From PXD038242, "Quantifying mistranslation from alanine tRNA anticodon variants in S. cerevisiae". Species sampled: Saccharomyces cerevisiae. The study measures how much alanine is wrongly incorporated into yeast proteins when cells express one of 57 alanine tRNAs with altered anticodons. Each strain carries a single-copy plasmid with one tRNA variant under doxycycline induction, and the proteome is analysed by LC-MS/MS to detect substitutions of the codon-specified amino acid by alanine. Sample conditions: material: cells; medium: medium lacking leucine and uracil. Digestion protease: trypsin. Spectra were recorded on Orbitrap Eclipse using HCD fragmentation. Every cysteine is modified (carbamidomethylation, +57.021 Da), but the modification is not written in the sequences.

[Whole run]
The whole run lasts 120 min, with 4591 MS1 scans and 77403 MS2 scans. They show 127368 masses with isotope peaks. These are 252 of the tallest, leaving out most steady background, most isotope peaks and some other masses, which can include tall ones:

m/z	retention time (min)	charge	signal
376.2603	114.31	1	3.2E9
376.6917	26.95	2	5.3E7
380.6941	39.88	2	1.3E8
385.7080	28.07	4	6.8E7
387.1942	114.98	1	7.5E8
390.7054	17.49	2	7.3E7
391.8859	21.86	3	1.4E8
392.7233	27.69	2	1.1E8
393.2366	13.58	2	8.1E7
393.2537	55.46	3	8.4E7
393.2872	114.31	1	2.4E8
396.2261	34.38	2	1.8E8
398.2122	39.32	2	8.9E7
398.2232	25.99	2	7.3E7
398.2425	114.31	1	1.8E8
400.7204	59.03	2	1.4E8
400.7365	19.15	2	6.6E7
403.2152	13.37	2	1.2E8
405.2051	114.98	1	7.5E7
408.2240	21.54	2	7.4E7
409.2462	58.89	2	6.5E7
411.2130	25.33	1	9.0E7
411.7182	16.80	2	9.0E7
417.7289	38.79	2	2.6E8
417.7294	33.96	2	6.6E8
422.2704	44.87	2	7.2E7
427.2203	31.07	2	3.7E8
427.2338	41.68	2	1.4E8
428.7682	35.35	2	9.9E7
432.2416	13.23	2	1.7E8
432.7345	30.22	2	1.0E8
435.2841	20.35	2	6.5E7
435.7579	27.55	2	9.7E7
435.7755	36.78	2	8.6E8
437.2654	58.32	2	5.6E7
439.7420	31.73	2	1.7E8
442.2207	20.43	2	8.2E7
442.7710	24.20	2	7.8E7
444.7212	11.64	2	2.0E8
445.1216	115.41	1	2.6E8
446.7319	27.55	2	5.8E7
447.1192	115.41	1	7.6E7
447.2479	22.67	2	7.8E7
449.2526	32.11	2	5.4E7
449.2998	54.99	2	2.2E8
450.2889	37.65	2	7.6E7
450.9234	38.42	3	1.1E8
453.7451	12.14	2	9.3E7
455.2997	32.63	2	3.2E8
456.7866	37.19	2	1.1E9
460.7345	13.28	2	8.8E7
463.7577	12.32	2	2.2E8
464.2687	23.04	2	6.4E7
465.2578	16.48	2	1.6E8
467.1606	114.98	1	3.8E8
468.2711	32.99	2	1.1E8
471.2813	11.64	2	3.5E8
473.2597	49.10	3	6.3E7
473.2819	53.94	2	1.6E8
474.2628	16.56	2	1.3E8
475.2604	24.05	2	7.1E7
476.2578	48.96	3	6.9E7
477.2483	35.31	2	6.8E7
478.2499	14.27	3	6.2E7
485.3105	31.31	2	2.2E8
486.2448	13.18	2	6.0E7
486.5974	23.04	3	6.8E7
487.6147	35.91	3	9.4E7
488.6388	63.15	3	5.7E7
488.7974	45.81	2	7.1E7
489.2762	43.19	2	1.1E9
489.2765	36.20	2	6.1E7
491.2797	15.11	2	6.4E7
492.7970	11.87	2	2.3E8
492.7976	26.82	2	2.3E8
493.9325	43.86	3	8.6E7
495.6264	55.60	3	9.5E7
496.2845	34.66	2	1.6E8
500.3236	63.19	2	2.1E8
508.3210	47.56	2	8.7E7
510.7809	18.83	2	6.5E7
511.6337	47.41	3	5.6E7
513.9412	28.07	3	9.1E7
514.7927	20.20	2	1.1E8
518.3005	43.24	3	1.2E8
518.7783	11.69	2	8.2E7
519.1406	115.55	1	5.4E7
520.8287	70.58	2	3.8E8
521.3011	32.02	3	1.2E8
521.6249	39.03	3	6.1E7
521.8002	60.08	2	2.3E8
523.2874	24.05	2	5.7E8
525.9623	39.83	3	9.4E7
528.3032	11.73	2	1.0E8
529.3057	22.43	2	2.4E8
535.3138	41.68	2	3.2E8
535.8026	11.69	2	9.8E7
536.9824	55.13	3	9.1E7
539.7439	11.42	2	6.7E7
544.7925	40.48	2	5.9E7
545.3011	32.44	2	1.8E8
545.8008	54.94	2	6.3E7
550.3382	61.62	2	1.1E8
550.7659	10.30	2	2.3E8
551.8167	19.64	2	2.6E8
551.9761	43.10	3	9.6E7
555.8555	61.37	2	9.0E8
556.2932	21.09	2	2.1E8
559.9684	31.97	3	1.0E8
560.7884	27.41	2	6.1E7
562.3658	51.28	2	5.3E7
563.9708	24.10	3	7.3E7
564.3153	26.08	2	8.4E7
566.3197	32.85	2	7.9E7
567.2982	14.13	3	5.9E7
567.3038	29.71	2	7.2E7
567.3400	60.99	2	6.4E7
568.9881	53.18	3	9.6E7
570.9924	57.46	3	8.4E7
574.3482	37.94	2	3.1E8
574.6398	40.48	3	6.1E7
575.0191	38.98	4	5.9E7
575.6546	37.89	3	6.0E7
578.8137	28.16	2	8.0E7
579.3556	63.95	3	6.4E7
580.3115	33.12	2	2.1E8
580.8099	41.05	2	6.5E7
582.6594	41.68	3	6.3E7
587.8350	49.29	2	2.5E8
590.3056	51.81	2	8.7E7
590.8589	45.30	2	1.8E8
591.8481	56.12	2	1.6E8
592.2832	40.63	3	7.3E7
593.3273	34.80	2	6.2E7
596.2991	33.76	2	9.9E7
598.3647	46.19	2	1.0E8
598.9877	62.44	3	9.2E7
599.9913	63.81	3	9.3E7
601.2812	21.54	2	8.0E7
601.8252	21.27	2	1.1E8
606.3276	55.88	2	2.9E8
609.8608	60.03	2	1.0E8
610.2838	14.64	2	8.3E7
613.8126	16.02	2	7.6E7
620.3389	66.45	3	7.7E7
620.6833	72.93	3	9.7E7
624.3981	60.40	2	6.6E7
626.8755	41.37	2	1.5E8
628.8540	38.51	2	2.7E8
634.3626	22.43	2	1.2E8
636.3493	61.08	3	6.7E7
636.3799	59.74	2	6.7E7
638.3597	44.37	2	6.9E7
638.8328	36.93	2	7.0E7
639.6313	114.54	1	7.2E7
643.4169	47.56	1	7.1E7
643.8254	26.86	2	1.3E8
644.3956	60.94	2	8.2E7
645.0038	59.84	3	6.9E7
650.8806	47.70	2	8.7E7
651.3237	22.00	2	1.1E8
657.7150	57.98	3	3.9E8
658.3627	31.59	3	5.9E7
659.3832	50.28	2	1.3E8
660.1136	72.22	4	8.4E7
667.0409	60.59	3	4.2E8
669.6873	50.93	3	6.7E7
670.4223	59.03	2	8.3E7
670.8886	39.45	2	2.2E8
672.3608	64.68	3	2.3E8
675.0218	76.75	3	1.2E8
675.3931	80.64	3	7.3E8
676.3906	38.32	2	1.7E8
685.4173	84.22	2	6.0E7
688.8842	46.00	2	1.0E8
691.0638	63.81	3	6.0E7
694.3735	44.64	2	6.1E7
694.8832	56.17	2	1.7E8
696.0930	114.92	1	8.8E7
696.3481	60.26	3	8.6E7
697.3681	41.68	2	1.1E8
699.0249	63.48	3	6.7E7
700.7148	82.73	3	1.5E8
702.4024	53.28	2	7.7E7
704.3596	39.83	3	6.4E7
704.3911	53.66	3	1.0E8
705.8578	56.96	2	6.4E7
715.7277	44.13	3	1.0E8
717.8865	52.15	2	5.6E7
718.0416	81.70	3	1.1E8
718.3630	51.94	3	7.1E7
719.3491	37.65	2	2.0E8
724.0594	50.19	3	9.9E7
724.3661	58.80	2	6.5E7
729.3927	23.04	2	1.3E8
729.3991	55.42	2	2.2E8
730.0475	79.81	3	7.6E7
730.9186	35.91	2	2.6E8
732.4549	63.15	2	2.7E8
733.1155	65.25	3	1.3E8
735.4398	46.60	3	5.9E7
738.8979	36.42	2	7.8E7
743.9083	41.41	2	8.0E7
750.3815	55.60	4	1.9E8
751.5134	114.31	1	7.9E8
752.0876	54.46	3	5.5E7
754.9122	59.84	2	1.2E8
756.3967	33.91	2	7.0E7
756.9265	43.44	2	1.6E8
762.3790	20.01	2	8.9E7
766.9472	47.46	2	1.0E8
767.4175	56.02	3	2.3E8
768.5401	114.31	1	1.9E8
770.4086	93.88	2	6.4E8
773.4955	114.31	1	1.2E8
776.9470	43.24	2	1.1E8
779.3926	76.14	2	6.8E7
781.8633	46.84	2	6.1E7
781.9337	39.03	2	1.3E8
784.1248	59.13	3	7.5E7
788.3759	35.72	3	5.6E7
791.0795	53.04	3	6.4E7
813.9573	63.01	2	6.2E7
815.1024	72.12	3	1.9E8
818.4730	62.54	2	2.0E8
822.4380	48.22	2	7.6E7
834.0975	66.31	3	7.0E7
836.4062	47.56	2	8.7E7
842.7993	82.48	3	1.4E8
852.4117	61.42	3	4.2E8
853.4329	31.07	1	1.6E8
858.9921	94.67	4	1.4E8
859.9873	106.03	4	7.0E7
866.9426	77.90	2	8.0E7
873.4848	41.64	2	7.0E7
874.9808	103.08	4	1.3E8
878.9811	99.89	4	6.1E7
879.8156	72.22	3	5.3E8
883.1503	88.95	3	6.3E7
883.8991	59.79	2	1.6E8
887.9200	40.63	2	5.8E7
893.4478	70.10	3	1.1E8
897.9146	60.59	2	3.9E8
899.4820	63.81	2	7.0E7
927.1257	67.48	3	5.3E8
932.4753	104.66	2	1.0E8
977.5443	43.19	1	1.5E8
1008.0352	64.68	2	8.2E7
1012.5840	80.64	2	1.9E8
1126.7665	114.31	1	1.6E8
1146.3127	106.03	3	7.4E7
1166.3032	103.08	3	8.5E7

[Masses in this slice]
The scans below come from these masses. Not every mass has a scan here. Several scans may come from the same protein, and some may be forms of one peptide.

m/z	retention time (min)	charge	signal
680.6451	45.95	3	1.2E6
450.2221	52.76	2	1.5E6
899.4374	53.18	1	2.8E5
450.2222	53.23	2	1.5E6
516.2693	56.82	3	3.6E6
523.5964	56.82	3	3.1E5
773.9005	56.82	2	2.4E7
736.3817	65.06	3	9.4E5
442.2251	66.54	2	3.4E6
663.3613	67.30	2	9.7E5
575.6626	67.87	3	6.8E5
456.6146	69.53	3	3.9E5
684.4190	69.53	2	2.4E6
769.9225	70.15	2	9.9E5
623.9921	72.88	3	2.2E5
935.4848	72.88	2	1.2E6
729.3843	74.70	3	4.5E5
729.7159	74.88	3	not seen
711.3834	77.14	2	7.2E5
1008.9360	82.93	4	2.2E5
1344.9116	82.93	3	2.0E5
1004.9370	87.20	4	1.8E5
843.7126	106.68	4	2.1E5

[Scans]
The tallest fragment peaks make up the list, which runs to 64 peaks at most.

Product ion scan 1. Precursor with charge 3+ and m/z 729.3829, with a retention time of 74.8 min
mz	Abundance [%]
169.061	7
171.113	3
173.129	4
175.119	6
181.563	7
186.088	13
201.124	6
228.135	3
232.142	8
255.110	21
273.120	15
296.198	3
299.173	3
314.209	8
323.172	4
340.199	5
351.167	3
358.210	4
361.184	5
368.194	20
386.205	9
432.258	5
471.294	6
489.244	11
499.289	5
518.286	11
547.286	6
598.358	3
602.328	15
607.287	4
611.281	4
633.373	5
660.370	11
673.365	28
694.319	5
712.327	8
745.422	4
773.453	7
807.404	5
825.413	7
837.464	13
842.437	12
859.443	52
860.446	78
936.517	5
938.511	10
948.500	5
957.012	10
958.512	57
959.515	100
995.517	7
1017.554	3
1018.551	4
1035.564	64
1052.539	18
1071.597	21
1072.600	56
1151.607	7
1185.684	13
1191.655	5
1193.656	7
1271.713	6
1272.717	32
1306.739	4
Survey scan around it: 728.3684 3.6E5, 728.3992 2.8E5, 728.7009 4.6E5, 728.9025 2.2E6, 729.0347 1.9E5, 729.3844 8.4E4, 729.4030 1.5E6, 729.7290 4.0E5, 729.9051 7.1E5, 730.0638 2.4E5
Ranked matches:
1. LCPDSHK(ac)LGSLYIIDSIGR: 0.80
2. (ac)-LCPDSHKLGSLYIIDSIGR: 0.10
Identified fragments (top candidate): y1 = 175.119, y2 = 232.142, y4 = 432.258, y5 = 547.286, y6 = 660.370, y7 = 773.453, y8 = 936.517, y11 = 1193.656, y12 = 1306.739, y17^2 = 957.012, y17-17^2 = 948.500
Probable co-eluting peptide: GQSLIVWAIQEGR/2 at m/z 728.90, with b2 = 186.088, b3 = 273.120, y3 = 361.184, b4 = 386.205, y4 = 489.244, b5 = 499.289, b6 = 598.358, y5 = 602.328, y6 = 673.365, y7 = 859.443, y8 = 958.512, y9 = 1071.597, y11 = 1271.713

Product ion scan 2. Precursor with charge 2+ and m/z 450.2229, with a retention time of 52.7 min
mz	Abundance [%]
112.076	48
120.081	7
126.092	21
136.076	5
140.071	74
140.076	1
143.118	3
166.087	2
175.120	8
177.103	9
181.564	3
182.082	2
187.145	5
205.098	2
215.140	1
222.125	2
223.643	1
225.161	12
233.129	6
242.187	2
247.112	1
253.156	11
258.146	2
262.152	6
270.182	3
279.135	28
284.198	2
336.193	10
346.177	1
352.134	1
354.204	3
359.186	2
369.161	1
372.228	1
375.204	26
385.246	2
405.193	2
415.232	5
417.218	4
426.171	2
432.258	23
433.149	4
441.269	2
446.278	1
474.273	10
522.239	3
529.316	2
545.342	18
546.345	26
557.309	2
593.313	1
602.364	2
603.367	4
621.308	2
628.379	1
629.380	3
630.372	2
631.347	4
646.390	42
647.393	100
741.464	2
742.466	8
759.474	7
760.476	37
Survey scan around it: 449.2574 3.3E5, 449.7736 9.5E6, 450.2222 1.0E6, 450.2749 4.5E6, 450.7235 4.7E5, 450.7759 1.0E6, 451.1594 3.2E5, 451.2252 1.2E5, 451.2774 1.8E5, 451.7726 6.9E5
Ranked matches:
1. GFK(ac)VM(ox)PY: 0.65
Identified fragments: y1 = 182.082, y2 = 279.135, y3 = 426.171, b2 = 205.098, b3 = 375.204, b4 = 474.273, b5 = 621.308, y5-64 = 631.347, b5-64 = 557.309, a2 = 177.103, a4 = 446.278, a5 = 593.313, imm. F = 120.081, imm. K(ac)-17 = 126.092, imm. Y = 136.076, imm. K(ac) = 143.118

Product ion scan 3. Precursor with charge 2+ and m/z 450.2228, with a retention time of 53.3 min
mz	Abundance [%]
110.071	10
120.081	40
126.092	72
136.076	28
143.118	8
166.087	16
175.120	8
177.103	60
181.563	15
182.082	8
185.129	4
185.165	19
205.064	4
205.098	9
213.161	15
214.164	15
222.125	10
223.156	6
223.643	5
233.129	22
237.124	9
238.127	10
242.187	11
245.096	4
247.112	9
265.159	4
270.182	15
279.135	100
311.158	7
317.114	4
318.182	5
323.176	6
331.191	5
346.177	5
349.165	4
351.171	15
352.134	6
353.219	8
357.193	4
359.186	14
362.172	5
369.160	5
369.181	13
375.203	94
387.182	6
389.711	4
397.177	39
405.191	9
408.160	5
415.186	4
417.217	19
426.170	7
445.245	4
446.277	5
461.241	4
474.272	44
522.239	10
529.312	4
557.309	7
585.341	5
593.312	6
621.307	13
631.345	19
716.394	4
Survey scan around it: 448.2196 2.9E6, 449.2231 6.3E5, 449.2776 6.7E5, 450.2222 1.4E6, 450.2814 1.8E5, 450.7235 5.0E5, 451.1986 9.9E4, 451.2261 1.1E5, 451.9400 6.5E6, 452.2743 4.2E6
Ranked matches:
1. GFK(ac)VM(ox)PY: 0.98
Identified fragments: y1 = 182.082, y2 = 279.135, y3 = 426.170, b2 = 205.098, b3 = 375.203, b4 = 474.272, b5 = 621.307, b5^2 = 311.158, y3-64 = 362.172, y3-18 = 408.160, y4-64 = 461.241, y5-64 = 631.345, b3-18 = 357.193, b5-64 = 557.309, b6-17^2 = 351.171, a2 = 177.103, a4 = 446.277, a5 = 593.312, int K(ac)V-28 = 242.187, int M(ox)P = 245.096, int VM(ox) = 247.112, int K(ac)V = 270.182, int FK(ac) = 318.182, int K(ac)VM(ox) = 417.217, imm. F = 120.081, imm. K(ac)-17 = 126.092, imm. Y = 136.076, imm. K(ac) = 143.118

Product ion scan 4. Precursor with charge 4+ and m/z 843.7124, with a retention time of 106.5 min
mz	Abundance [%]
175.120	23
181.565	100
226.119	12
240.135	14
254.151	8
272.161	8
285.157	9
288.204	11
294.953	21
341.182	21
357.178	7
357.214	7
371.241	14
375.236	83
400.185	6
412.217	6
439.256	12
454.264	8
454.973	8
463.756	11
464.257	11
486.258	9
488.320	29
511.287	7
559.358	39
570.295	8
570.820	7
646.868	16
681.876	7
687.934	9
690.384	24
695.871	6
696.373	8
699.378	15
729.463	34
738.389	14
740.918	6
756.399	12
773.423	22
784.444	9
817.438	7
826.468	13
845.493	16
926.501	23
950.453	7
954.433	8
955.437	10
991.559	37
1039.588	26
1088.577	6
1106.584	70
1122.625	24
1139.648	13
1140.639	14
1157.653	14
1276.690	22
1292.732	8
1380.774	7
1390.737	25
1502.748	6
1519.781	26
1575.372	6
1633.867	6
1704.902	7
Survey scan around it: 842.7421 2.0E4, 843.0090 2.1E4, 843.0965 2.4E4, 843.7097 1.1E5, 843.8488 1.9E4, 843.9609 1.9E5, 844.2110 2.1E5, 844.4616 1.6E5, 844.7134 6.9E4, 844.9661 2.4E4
Ranked matches: no confident match

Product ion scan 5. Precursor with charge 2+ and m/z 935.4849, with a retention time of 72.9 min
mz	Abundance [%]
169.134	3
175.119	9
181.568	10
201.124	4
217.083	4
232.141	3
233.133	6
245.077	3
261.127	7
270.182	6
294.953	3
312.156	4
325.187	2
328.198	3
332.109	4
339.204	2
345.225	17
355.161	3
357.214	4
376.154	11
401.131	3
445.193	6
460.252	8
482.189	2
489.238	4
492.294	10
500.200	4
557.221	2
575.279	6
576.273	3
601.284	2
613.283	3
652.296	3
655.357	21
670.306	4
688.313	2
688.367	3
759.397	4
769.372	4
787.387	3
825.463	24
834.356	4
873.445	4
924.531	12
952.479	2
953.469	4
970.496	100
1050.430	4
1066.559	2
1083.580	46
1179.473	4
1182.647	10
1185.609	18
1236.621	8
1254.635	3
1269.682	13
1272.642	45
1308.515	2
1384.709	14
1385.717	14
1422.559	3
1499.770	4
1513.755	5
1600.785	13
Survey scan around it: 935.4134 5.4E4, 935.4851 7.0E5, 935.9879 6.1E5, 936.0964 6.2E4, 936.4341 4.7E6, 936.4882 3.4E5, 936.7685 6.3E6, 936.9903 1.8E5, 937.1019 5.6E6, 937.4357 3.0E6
Ranked matches:
1. GVISEDSVLPNAIDDLGR: 0.99
Identified fragments: y1 = 175.119, y2 = 232.141, y3 = 345.225, y4 = 460.252, y5 = 575.279, y6 = 688.367, y7 = 759.397, y8 = 873.445, y9 = 970.496, y10 = 1083.580, y11 = 1182.647, y12 = 1269.682, y13 = 1384.709, y14 = 1513.755, y15 = 1600.785, b3 = 270.182, b4 = 357.214, b6 = 601.284, b7 = 688.313, b8 = 787.387, y3-17 = 328.198, y9-18 = 952.479, y9-17 = 953.469, y10-17 = 1066.559, b4-18 = 339.204, b7-18 = 670.306, b8-18 = 769.372, int IS = 201.124, int SE = 217.083, int ED = 245.077, int LPN = 325.187, int SED = 332.109, int ISED = 445.193, y13 iso1 = 1385.717

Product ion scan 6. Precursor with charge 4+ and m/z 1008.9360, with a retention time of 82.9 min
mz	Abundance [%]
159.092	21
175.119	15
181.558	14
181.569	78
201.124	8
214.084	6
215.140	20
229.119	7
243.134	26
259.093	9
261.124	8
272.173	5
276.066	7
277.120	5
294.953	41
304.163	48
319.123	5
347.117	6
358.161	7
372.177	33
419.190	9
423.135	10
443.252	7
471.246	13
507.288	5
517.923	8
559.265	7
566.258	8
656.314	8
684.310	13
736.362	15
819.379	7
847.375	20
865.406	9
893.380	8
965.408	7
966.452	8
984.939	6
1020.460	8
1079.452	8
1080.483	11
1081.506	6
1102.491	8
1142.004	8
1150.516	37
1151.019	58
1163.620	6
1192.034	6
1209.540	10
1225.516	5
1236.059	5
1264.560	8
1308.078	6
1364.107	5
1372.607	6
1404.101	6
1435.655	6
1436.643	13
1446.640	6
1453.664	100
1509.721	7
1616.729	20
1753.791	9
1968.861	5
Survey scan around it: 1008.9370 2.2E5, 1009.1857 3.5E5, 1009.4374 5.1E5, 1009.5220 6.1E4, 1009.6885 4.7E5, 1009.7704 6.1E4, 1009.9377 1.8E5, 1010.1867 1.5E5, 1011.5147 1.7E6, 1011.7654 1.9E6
Ranked matches:
1. IEEVFDCWFESGSM(ox)PYASQHYPFENTEK(ac)FDER: 0.99
Identified fragments: y1 = 175.119, y2 = 304.163, y3 = 419.190, y4 = 566.258, y5 = 736.362, y6 = 865.406, y7 = 966.452, y9 = 1209.540, y11 = 1453.664, y12 = 1616.729, y13 = 1753.791, y15 = 1968.861, y15^2 = 984.939, y16^2 = 1020.460, y18^2 = 1150.516, y23^2 = 1404.101, b2 = 243.134, b3 = 372.177, b4 = 471.246, b7 = 893.380, b8 = 1079.452, y11-18 = 1435.655, y11-17 = 1436.643, y18-17^2 = 1142.004, a2 = 215.140, a4 = 443.252, int EV-28 = 201.124, int EV = 229.119, int EE = 259.093, int PY = 261.124, int DC = 276.066, int FE = 277.120, int CW-28 = 319.123, int CW = 347.117, int EEV = 358.161, int FDC = 423.135, int PYASQH = 684.310, imm. W = 159.092, y18^2 iso1 = 1151.019

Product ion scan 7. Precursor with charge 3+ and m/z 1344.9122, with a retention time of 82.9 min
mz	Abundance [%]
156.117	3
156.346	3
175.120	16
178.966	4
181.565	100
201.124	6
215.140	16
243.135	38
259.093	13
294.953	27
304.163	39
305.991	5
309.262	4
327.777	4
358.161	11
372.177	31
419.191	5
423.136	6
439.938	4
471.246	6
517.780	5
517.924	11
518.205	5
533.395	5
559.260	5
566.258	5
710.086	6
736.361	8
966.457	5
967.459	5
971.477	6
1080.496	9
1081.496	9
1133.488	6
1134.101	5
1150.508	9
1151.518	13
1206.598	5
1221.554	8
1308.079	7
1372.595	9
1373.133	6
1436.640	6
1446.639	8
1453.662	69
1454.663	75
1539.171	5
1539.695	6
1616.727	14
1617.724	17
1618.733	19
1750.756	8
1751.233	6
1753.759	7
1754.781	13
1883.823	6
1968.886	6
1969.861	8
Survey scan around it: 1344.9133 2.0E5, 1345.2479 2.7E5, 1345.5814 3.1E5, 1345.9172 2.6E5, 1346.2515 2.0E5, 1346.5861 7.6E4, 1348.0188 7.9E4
The same neutral mass as scan 6, at another charge and at about the same time. Recurring here: scan 6's y3, y4, y5, y7, y11, y12, y15 and y18^2.
Ranked matches:
1. IEEVFDCWFESGSM(ox)PYASQHYPFENTEK(ac)FDER: 0.90
Identified fragments: y1 = 175.120, y2 = 304.163, y3 = 419.191, y4 = 566.258, y5 = 736.361, y7 = 966.457, y8 = 1080.496, y11 = 1453.662, y12 = 1616.727, y15 = 1968.886, y18^2 = 1150.508, b2 = 243.135, b3 = 372.177, b4 = 471.246, y11-17 = 1436.640, a2 = 215.140, int EEV = 358.161, int FDC = 423.136, y7 iso1 = 967.459, y8 iso1 = 1081.496, y11 iso1 = 1454.663, y12 iso1 = 1617.724, y12 iso2 = 1618.733

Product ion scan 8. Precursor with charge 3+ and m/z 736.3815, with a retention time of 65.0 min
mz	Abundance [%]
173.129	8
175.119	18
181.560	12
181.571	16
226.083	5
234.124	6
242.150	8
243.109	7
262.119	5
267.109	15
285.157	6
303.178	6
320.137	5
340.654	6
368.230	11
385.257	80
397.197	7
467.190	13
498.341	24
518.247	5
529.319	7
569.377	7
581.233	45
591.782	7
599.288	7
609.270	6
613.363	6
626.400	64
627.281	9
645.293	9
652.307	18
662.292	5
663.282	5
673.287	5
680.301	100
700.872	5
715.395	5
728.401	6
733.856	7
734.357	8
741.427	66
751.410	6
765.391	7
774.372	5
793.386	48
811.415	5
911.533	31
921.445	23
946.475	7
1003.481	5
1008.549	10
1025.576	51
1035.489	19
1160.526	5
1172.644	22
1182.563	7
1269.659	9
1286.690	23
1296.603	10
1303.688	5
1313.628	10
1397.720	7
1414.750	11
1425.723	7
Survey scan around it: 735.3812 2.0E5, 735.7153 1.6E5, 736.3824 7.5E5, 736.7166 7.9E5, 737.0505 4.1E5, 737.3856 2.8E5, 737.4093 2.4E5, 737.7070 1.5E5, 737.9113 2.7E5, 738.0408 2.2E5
Ranked matches:
1. HEAENVLQNFNK(ac)DGALPLR: 0.99
Identified fragments: y1 = 175.119, y3 = 385.257, y4 = 498.341, y5 = 569.377, y6 = 626.400, y7 = 741.427, y8 = 911.533, y9 = 1025.576, y10 = 1172.644, y11 = 1286.690, y12 = 1414.750, b2 = 267.109, b4 = 467.190, b5 = 581.233, b6 = 680.301, b6^2 = 340.654, b7 = 793.386, b7^2 = 397.197, b8 = 921.445, b9 = 1035.489, b9^2 = 518.247, b10 = 1182.563, b10^2 = 591.782, b11 = 1296.603, b12^2 = 733.856, y3-17 = 368.230, y9-17 = 1008.549, y11-17 = 1269.659, y12-17 = 1397.720, b3-18 = 320.137, b6-18 = 662.292, a6 = 652.307, a7 = 765.391, int NF-28 = 234.124, int LQ = 242.150, int QN = 243.109, int NF = 262.119, int NK(ac) = 285.157, b12^2 iso1 = 734.357

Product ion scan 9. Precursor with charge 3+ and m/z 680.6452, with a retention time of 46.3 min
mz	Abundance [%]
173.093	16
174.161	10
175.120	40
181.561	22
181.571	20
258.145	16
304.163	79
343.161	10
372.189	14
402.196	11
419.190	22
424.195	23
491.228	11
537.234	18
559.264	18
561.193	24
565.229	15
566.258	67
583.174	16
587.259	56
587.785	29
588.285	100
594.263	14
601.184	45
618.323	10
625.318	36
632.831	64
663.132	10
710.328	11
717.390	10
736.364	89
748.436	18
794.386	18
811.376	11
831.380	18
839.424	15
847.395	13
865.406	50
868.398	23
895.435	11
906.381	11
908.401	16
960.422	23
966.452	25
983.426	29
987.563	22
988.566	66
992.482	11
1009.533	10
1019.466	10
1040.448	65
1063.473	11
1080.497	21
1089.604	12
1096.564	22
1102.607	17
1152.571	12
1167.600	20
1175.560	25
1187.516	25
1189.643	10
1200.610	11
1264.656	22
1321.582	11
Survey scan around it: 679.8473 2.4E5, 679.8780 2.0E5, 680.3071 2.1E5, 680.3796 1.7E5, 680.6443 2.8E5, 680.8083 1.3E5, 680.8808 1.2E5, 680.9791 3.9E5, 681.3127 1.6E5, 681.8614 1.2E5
Compared with scan 7, this peptide measures about 1992.80 Da lighter. Recurring here: scan 7's y1, y2, y3, y4, y5, y7 and y8.
Ranked matches:
1. ASQHYPFENTEK(ac)FDER: 0.99
Identified fragments: y1 = 175.120, y2 = 304.163, y3 = 419.190, y4 = 566.258, y5 = 736.364, y6 = 865.406, y7 = 966.452, y8 = 1080.497, b4 = 424.195, b5 = 587.259, b7 = 831.380, b8 = 960.422, b13^2 = 811.376, y6-18 = 847.395, y8-17 = 1063.473, y13-18^2 = 868.398, a5 = 559.264, int YPFE = 537.234

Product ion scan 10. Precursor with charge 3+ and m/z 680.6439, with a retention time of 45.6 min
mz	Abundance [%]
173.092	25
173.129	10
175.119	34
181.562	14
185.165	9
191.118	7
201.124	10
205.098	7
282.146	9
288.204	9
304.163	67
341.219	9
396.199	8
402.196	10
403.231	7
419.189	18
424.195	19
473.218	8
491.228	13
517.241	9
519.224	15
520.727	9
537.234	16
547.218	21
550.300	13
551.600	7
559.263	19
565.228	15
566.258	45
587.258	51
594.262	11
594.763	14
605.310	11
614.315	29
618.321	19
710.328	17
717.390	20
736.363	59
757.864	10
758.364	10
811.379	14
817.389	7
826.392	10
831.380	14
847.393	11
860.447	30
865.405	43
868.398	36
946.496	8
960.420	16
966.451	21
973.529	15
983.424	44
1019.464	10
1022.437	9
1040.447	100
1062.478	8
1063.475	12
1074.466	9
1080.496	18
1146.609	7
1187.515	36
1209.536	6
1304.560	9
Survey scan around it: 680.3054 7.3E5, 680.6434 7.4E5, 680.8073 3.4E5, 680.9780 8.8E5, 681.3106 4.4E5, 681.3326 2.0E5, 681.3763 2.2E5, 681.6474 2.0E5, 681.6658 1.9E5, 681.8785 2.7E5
The same precursor as scan 9. Recurring here: scan 9's y1, y2, y3, y4, y5, y6, y7 and y8.
Ranked matches:
1. ASQHYPFENTEK(ac)FDER: 0.99
Identified fragments: y1 = 175.119, y2 = 304.163, y3 = 419.189, y4 = 566.258, y5 = 736.363, y6 = 865.405, y7 = 966.451, y8 = 1080.496, y9 = 1209.536, b4 = 424.195, b5 = 587.258, b7 = 831.380, b8 = 960.420, b9 = 1074.466, b11 = 1304.560, y6-18 = 847.393, y8-18 = 1062.478, y8-17 = 1063.475, y13-18^2 = 868.398, a4 = 396.199, a5 = 559.263, int YPFE = 537.234

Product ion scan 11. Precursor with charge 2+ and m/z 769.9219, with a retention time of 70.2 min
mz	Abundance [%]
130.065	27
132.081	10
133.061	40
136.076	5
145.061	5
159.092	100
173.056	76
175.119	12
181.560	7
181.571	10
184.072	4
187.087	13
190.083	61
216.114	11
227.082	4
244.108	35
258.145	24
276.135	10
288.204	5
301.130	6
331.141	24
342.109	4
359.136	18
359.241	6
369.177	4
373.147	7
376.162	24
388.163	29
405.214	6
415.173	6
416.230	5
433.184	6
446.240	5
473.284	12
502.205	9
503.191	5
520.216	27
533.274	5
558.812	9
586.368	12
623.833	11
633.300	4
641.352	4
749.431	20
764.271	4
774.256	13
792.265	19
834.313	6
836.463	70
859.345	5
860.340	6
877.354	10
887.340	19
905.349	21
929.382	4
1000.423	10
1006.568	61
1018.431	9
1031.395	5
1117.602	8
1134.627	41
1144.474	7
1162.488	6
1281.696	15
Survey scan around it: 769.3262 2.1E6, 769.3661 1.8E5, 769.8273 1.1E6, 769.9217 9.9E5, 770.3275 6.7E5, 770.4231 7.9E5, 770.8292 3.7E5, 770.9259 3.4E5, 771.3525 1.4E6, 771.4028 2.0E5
Ranked matches:
1. SGLFQK(ac)SYLNAIR: 0.99
Identified fragments: y1 = 175.119, y2 = 288.204, y3 = 359.241, y4 = 473.284, y5 = 586.368, y6 = 749.431, y7 = 836.463, y8 = 1006.568, y9 = 1134.627, y10 = 1281.696, y10^2 = 641.352, b2 = 145.061, b3 = 258.145, b4 = 405.214, b5 = 533.274, y9-17 = 1117.602, y9-18^2 = 558.812, int FQK(ac) = 446.240, imm. Y = 136.076

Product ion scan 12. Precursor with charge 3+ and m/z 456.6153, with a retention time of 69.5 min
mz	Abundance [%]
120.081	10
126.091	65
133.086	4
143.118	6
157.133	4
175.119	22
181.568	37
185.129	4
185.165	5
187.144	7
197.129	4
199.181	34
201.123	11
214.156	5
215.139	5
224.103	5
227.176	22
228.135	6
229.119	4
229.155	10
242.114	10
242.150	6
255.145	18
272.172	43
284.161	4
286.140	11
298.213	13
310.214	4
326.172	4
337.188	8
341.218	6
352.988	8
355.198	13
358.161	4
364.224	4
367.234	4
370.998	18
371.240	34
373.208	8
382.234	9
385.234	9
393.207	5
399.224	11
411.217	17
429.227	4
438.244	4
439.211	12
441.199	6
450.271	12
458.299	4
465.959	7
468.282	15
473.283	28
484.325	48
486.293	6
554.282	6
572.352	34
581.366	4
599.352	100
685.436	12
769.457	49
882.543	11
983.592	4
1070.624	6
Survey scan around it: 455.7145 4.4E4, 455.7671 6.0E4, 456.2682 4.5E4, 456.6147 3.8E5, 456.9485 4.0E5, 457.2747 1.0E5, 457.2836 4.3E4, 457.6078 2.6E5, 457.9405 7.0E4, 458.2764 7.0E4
Ranked matches:
1. ILASTIK(ac)DIVPR: 0.99
Identified fragments: y1 = 175.119, y2 = 272.172, y3 = 371.240, y4 = 484.325, y5 = 599.352, y6 = 769.457, y6^2 = 385.234, y7 = 882.543, y8 = 983.592, y9 = 1070.624, b2 = 227.176, b3 = 298.213, b5 = 486.293, y2-17 = 255.145, b4-18 = 367.234, b5-18 = 468.282, b6-18 = 581.366, a2 = 199.181, a5 = 458.299, int LA-28 = 157.133, int LA = 185.129, int TI-28 = 187.144, int VP = 197.129, int DI-28 = 201.123, int TI = 215.139, int DI = 229.119, int K(ac)D = 286.140, int IVP = 310.214, int LAST = 373.208, int IK(ac)D = 399.224, imm. K(ac)-17 = 126.091, imm. K(ac) = 143.118

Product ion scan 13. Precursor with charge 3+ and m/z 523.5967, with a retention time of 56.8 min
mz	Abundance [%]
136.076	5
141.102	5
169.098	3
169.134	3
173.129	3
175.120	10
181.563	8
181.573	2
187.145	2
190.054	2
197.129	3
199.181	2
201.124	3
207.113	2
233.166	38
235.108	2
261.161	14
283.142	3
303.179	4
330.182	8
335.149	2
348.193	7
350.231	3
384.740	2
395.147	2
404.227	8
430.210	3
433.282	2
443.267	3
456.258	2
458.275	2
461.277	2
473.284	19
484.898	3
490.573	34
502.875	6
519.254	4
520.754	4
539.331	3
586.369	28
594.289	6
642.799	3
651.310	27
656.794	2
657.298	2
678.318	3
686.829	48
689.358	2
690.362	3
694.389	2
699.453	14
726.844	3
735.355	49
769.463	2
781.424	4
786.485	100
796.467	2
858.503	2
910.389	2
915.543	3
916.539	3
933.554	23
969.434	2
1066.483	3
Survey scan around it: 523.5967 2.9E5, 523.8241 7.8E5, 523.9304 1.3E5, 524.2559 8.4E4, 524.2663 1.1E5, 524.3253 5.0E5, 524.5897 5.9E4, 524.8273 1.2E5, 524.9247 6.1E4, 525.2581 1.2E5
Ranked matches:
1. VPANFISEGLDQTR with a sodium ion in place of a proton (+21.982 Da); the site is not settled: 0.90
Identified fragments: y1 = 175.120, y3 = 404.227, y4 = 519.254, y6 = 689.358, y9^2 = 520.754, y10^2 = 594.289, y11^2 = 651.310, y12^2 = 686.829, y13^2 = 735.355, y13^3 = 490.573, b2 = 197.129, y8-17 = 910.389, y11-17^2 = 642.799, y12-17^2 = 678.318, y13-17^2 = 726.844, a2 = 169.134, int PAN = 283.142, int FIS-18 = 330.182, int FIS = 348.193, int PANF = 430.210

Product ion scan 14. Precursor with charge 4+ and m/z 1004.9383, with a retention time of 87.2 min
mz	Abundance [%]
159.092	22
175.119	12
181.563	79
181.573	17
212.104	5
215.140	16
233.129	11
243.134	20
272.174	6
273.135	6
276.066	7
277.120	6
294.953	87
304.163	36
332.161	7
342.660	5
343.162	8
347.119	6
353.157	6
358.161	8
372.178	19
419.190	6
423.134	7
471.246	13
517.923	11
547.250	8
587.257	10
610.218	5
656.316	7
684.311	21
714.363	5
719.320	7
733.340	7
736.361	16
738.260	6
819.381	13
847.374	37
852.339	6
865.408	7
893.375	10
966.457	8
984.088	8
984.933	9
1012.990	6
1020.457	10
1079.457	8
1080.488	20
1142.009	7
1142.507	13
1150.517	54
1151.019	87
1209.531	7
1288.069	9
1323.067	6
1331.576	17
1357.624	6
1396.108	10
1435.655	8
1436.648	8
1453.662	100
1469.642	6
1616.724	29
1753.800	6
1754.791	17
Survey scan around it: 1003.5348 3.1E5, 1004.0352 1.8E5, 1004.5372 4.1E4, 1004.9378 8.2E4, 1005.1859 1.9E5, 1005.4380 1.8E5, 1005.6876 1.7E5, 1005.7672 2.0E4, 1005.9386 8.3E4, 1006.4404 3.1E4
Relative to scan 7, this peptide measures about 15.99 Da lighter. The peaks in common include scan 7's y2, y3, y5, y7, y8, y11, y12 and y18^2.
Ranked matches:
1. IEEVFDCWFESGSMPYASQHYPFENTEK(ac)FDER: 0.99
Identified fragments: y1 = 175.119, y2 = 304.163, y3 = 419.190, y5 = 736.361, y6 = 865.408, y7 = 966.457, y8 = 1080.488, y9 = 1209.531, y11 = 1453.662, y12 = 1616.724, y13 = 1753.800, y15^2 = 984.933, y16^2 = 1020.457, y18^2 = 1150.517, y21^2 = 1288.069, y22^2 = 1331.576, y23^2 = 1396.108, y24^2 = 1469.642, b2 = 243.134, b3 = 372.178, b4 = 471.246, b6 = 733.340, b7 = 893.375, b8 = 1079.457, y11-18 = 1435.655, y11-17 = 1436.648, y18-17^2 = 1142.009, y22-17^2 = 1323.067, a2 = 215.140, int DC = 276.066, int FE = 277.120, int PYA = 332.161, int CW = 347.119, int SQH = 353.157, int EEV = 358.161, int FDC = 423.134, int PYASQ = 547.250, int PYASQH = 684.311, imm. W = 159.092, y18-17^2 iso1 = 1142.507, y18^2 iso1 = 1151.019

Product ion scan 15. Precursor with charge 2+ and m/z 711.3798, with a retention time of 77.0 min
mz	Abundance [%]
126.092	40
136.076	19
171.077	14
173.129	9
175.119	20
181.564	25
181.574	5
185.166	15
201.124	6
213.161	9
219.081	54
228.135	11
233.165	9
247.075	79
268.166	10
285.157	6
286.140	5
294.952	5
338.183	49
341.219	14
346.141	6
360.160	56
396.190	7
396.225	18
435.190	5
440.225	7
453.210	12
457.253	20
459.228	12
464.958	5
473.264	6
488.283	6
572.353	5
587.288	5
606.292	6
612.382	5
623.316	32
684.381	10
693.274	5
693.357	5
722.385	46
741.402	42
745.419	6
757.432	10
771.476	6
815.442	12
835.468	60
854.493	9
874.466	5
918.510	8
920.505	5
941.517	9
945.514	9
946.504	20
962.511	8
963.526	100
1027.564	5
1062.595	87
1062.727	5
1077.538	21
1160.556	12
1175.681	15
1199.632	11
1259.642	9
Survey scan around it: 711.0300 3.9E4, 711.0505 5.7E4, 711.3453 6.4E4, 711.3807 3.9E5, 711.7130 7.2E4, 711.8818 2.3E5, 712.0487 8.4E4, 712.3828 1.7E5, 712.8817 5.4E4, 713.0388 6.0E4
Ranked matches:
1. DMIVQLVK(ac)DYR: 0.99
Identified fragments: y1 = 175.119, y2 = 338.183, y3 = 453.210, y4 = 623.316, y5 = 722.385, y6 = 835.468, y7 = 963.526, y8 = 1062.595, y9 = 1175.681, b2 = 247.075, b3 = 360.160, b4 = 459.228, b5 = 587.288, y4-17 = 606.292, y7-18 = 945.514, y7-17 = 946.504, y7-18^2 = 473.264, a2 = 219.081, int IV-28 = 185.166, int IV = 213.161, int VQ = 228.135, int K(ac)D = 286.140, int IVQ = 341.219, imm. K(ac)-17 = 126.092, imm. Y = 136.076

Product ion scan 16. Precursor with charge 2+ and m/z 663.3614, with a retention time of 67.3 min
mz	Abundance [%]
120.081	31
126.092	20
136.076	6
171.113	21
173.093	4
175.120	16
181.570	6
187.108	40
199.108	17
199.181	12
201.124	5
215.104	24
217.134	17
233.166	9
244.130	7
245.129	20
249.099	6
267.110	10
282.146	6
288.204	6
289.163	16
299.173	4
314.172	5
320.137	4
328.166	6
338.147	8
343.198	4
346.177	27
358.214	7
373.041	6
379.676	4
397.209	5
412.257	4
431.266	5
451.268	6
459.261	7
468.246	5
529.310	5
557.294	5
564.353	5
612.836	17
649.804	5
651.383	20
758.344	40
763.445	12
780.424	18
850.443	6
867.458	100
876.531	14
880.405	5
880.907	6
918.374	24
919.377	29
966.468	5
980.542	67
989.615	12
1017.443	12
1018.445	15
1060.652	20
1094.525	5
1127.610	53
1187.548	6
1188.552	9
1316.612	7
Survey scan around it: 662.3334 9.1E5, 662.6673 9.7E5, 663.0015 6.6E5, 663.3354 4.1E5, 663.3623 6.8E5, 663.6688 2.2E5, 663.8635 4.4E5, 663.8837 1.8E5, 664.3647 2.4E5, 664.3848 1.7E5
Ranked matches:
1. TPFLSESIYLR: 0.99
Identified fragments: y1 = 175.120, y2 = 288.204, y3 = 451.268, y4 = 564.353, y5 = 651.383, y6 = 780.424, y7 = 867.458, y8 = 980.542, y9 = 1127.610, y10^2 = 612.836, b2 = 199.108, b3 = 346.177, b4 = 459.261, b3-18 = 328.166, a2 = 171.113, a4 = 431.266, int LS = 201.124, int PF-28 = 217.134, int PF = 245.129, int PFL = 358.214, imm. F = 120.081, imm. Y = 136.076

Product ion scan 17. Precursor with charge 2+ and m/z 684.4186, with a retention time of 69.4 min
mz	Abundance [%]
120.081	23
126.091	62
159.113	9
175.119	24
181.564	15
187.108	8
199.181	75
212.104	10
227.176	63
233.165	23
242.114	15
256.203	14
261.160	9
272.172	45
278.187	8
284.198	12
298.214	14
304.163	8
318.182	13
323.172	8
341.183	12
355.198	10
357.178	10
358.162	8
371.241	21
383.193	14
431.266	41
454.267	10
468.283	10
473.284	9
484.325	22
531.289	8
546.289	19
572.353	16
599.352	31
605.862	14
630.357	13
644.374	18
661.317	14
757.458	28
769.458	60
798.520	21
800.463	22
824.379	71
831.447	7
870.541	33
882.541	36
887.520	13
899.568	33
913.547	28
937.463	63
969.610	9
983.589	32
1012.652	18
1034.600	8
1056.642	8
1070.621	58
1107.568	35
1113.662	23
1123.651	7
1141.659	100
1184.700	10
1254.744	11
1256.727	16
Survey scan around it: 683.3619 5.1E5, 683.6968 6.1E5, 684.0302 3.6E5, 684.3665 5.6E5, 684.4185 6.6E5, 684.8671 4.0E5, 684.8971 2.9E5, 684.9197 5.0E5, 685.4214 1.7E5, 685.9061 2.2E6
The same neutral mass as scan 12, at another charge and at about the same time. Shared peaks include scan 12's y2, y3, y4, y5, y6, y7, y8 and y9.
Ranked matches:
1. ILASTIK(ac)DIVPR: 0.99
Identified fragments: y1 = 175.119, y2 = 272.172, y3 = 371.241, y4 = 484.325, y5 = 599.352, y6 = 769.458, y7 = 882.541, y8 = 983.589, y9 = 1070.621, y10 = 1141.659, y11 = 1254.744, b2 = 227.176, b3 = 298.214, y10-18 = 1123.651, b5-18 = 468.283, a2 = 199.181, int IK(ac)-28 = 256.203, int IK(ac) = 284.198, imm. K(ac)-17 = 126.091

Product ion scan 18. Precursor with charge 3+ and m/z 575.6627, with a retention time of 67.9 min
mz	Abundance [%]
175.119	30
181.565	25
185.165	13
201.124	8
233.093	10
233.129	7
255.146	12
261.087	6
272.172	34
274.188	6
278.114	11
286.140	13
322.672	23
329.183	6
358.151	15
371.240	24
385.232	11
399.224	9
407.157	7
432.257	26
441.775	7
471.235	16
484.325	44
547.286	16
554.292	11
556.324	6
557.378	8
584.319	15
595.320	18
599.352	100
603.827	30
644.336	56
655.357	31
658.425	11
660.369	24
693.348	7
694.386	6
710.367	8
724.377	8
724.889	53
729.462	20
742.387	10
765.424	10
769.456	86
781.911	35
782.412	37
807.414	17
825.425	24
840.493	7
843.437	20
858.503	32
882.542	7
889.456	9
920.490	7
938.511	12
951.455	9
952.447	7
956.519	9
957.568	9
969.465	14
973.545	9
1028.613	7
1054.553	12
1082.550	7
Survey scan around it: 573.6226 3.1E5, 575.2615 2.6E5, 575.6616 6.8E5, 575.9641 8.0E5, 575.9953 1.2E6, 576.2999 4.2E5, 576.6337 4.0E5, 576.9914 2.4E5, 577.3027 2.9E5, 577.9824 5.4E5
Against scan 12, this peptide measures about 357.14 Da heavier. The peaks in common include scan 12's y1, y2, y3, y4, y5, y6, y6^2 and y7. Shifted by that mass: that scan's b2 to 584.319 (b5 here), b3 to 655.357 (b6 here), b5 to 843.437 (b8 here).
Ranked matches:
1. YGHILASTIK(ac)DIVPR: 0.99
Identified fragments: y1 = 175.119, y2 = 272.172, y3 = 371.240, y4 = 484.325, y5 = 599.352, y6 = 769.456, y6^2 = 385.232, y7 = 882.542, y7^2 = 441.775, b3 = 358.151, b4 = 471.235, b5 = 584.319, b6 = 655.357, b7 = 742.387, b8 = 843.437, b9 = 956.519, y2-17 = 255.146, b7-18 = 724.377, b8-18 = 825.425, b9-18 = 938.511, a5 = 556.324, int K(ac)D = 286.140, int IK(ac)D = 399.224

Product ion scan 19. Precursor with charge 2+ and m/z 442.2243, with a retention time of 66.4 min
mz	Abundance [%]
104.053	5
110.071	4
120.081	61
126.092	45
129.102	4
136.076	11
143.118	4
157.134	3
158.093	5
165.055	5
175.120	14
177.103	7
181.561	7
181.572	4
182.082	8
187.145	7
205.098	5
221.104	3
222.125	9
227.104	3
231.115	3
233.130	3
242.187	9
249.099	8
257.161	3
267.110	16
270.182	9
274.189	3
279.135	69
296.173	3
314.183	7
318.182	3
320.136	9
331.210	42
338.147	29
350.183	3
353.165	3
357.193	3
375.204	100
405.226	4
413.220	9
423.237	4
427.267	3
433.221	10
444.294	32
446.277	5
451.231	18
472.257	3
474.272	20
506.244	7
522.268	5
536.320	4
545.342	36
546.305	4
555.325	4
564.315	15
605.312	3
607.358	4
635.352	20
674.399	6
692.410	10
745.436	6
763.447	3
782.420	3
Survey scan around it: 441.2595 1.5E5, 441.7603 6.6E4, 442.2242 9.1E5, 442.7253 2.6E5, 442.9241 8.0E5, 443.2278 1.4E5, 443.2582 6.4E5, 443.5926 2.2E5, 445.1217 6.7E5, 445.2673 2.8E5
Against scan 3, the neutral mass is about 16.00 Da lighter. The peaks in common include that scan's b2, b3, b4, y1 and y2. Moved by the same mass: scan 3's b5 to 605.312.
Ranked matches:
1. GFK(ac)VMPY: 0.98
Identified fragments: y1 = 182.082, y2 = 279.135, b2 = 205.098, b3 = 375.204, b4 = 474.272, b5 = 605.312, b3-18 = 357.193, a2 = 177.103, a4 = 446.277, prec-18^2 = 433.221, imm. M = 104.053, imm. F = 120.081, imm. K(ac)-17 = 126.092, imm. Y = 136.076, imm. K(ac) = 143.118

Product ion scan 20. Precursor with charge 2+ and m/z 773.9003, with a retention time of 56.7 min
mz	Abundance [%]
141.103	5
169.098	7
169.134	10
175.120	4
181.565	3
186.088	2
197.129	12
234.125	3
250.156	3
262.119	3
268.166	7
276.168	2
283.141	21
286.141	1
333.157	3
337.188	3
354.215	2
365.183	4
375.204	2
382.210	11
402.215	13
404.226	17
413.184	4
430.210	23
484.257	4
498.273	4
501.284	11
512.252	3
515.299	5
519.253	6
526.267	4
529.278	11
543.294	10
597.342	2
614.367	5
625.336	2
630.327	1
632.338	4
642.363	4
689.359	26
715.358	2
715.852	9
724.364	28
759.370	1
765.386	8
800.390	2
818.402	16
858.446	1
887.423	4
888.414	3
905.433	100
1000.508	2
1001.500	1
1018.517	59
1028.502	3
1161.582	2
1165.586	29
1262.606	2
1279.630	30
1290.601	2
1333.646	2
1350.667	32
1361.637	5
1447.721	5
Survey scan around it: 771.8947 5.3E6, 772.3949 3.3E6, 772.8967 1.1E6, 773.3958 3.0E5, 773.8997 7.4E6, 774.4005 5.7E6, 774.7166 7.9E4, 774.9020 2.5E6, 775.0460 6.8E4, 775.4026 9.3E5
Against scan 13, the neutral mass is about 21.98 Da lighter. The peaks in common include scan 13's b2, y1, y3, y4 and y6. Shifted by that mass, divided by the ion's charge: scan 13's y13^2 to 724.364.
Ranked matches:
1. VPANFISEGLDQTR: 0.99
Identified fragments: y1 = 175.120, y2 = 276.168, y3 = 404.226, y4 = 519.253, y5 = 632.338, y6 = 689.359, y7 = 818.402, y8 = 905.433, y9 = 1018.517, y10 = 1165.586, y11 = 1279.630, y12 = 1350.667, y13 = 1447.721, y13^2 = 724.364, b2 = 197.129, b3 = 268.166, b4 = 382.210, b5 = 529.278, b6 = 642.363, b8 = 858.446, y7-18 = 800.390, y8-18 = 887.423, y8-17 = 888.414, y9-18 = 1000.508, y9-17 = 1001.500, y11-17 = 1262.606, y12-17 = 1333.646, y13-18^2 = 715.358, y13-17^2 = 715.852, b3-18 = 250.156, b4-17 = 365.183, b5-17 = 512.252, b6-17 = 625.336, a2 = 169.134, a4 = 354.215, a5 = 501.284, a6 = 614.367, prec-17^2 = 765.386, int PA-28 = 141.103, int PA = 169.098, int AN = 186.088, int NF-28 = 234.125, int NF = 262.119, int PAN = 283.141, int GLD = 286.141, int ANF = 333.157, int NFI = 375.204, int PANF = 430.210, int PANFI = 543.294, int PANFIS = 630.327

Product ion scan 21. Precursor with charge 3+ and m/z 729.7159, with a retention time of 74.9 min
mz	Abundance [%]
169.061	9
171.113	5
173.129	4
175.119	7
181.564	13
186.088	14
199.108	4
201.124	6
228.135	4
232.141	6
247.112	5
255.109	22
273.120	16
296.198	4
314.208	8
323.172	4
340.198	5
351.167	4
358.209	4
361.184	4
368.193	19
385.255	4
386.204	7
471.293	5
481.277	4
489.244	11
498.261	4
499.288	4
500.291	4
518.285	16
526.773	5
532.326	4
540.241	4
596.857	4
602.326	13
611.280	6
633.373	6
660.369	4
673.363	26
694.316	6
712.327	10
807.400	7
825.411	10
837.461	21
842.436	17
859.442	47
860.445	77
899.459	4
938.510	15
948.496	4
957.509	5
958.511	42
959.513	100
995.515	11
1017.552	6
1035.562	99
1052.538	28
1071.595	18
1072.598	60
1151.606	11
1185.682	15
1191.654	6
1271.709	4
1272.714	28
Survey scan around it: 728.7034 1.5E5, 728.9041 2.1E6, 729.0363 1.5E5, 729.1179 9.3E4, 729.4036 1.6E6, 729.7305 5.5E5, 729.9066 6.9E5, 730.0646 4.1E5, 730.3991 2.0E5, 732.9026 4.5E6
Ranked matches: none found

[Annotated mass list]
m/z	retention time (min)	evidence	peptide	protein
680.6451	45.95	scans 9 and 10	ASQHYPFENTEK(ac)FDER	ILS1
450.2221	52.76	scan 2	GFK(ac)VM(ox)PY (uncertain)	ILS1, if the peptide is right
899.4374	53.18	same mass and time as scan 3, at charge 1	GFK(ac)VM(ox)PY	ILS1
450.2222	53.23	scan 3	GFK(ac)VM(ox)PY	ILS1
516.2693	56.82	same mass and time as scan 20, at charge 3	VPANFISEGLDQTR	ILS1
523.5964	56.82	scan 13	VPANFISEGLDQTR with a sodium ion in place of a proton (+21.982 Da); the site is not settled	ILS1
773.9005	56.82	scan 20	VPANFISEGLDQTR	ILS1
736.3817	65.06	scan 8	HEAENVLQNFNK(ac)DGALPLR	NRD1
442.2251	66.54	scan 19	GFK(ac)VMPY	ILS1
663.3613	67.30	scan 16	TPFLSESIYLR	ILS1
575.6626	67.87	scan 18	YGHILASTIK(ac)DIVPR	ILS1
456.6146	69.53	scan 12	ILASTIK(ac)DIVPR	ILS1
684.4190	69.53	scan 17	ILASTIK(ac)DIVPR	ILS1
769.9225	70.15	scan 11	SGLFQK(ac)SYLNAIR	NRD1
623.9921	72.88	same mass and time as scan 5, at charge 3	GVISEDSVLPNAIDDLGR	ILS1
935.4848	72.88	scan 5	GVISEDSVLPNAIDDLGR	ILS1
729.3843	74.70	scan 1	LCPDSHK(ac)LGSLYIIDSIGR (site uncertain)	NRD1
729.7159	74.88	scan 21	no label	-
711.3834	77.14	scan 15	DMIVQLVK(ac)DYR	EUG1
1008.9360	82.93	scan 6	IEEVFDCWFESGSM(ox)PYASQHYPFENTEK(ac)FDER	ILS1
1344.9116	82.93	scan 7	IEEVFDCWFESGSM(ox)PYASQHYPFENTEK(ac)FDER	ILS1
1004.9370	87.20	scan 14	IEEVFDCWFESGSMPYASQHYPFENTEK(ac)FDER	ILS1
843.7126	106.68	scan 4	no label	-

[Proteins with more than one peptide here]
- Scans 1, 8 and 11: 3 peptides of Protein NRD1 (NRD1, P53617). These scans cover residues 56-74, 134-146 and 385-403 of its 575 residues.
- Scans 3, 5, 6, 7, 9, 10, 12, 13, 14, 16, 17, 18, 19 and 20: 8 peptides of Isoleucine--tRNA ligase, cytoplasmic (ILS1, P09436). These scans cover residues 55-69, 174-180, 341-358, 522-567 and 773-783 of its 1072 residues. Scan 2 may belong here too.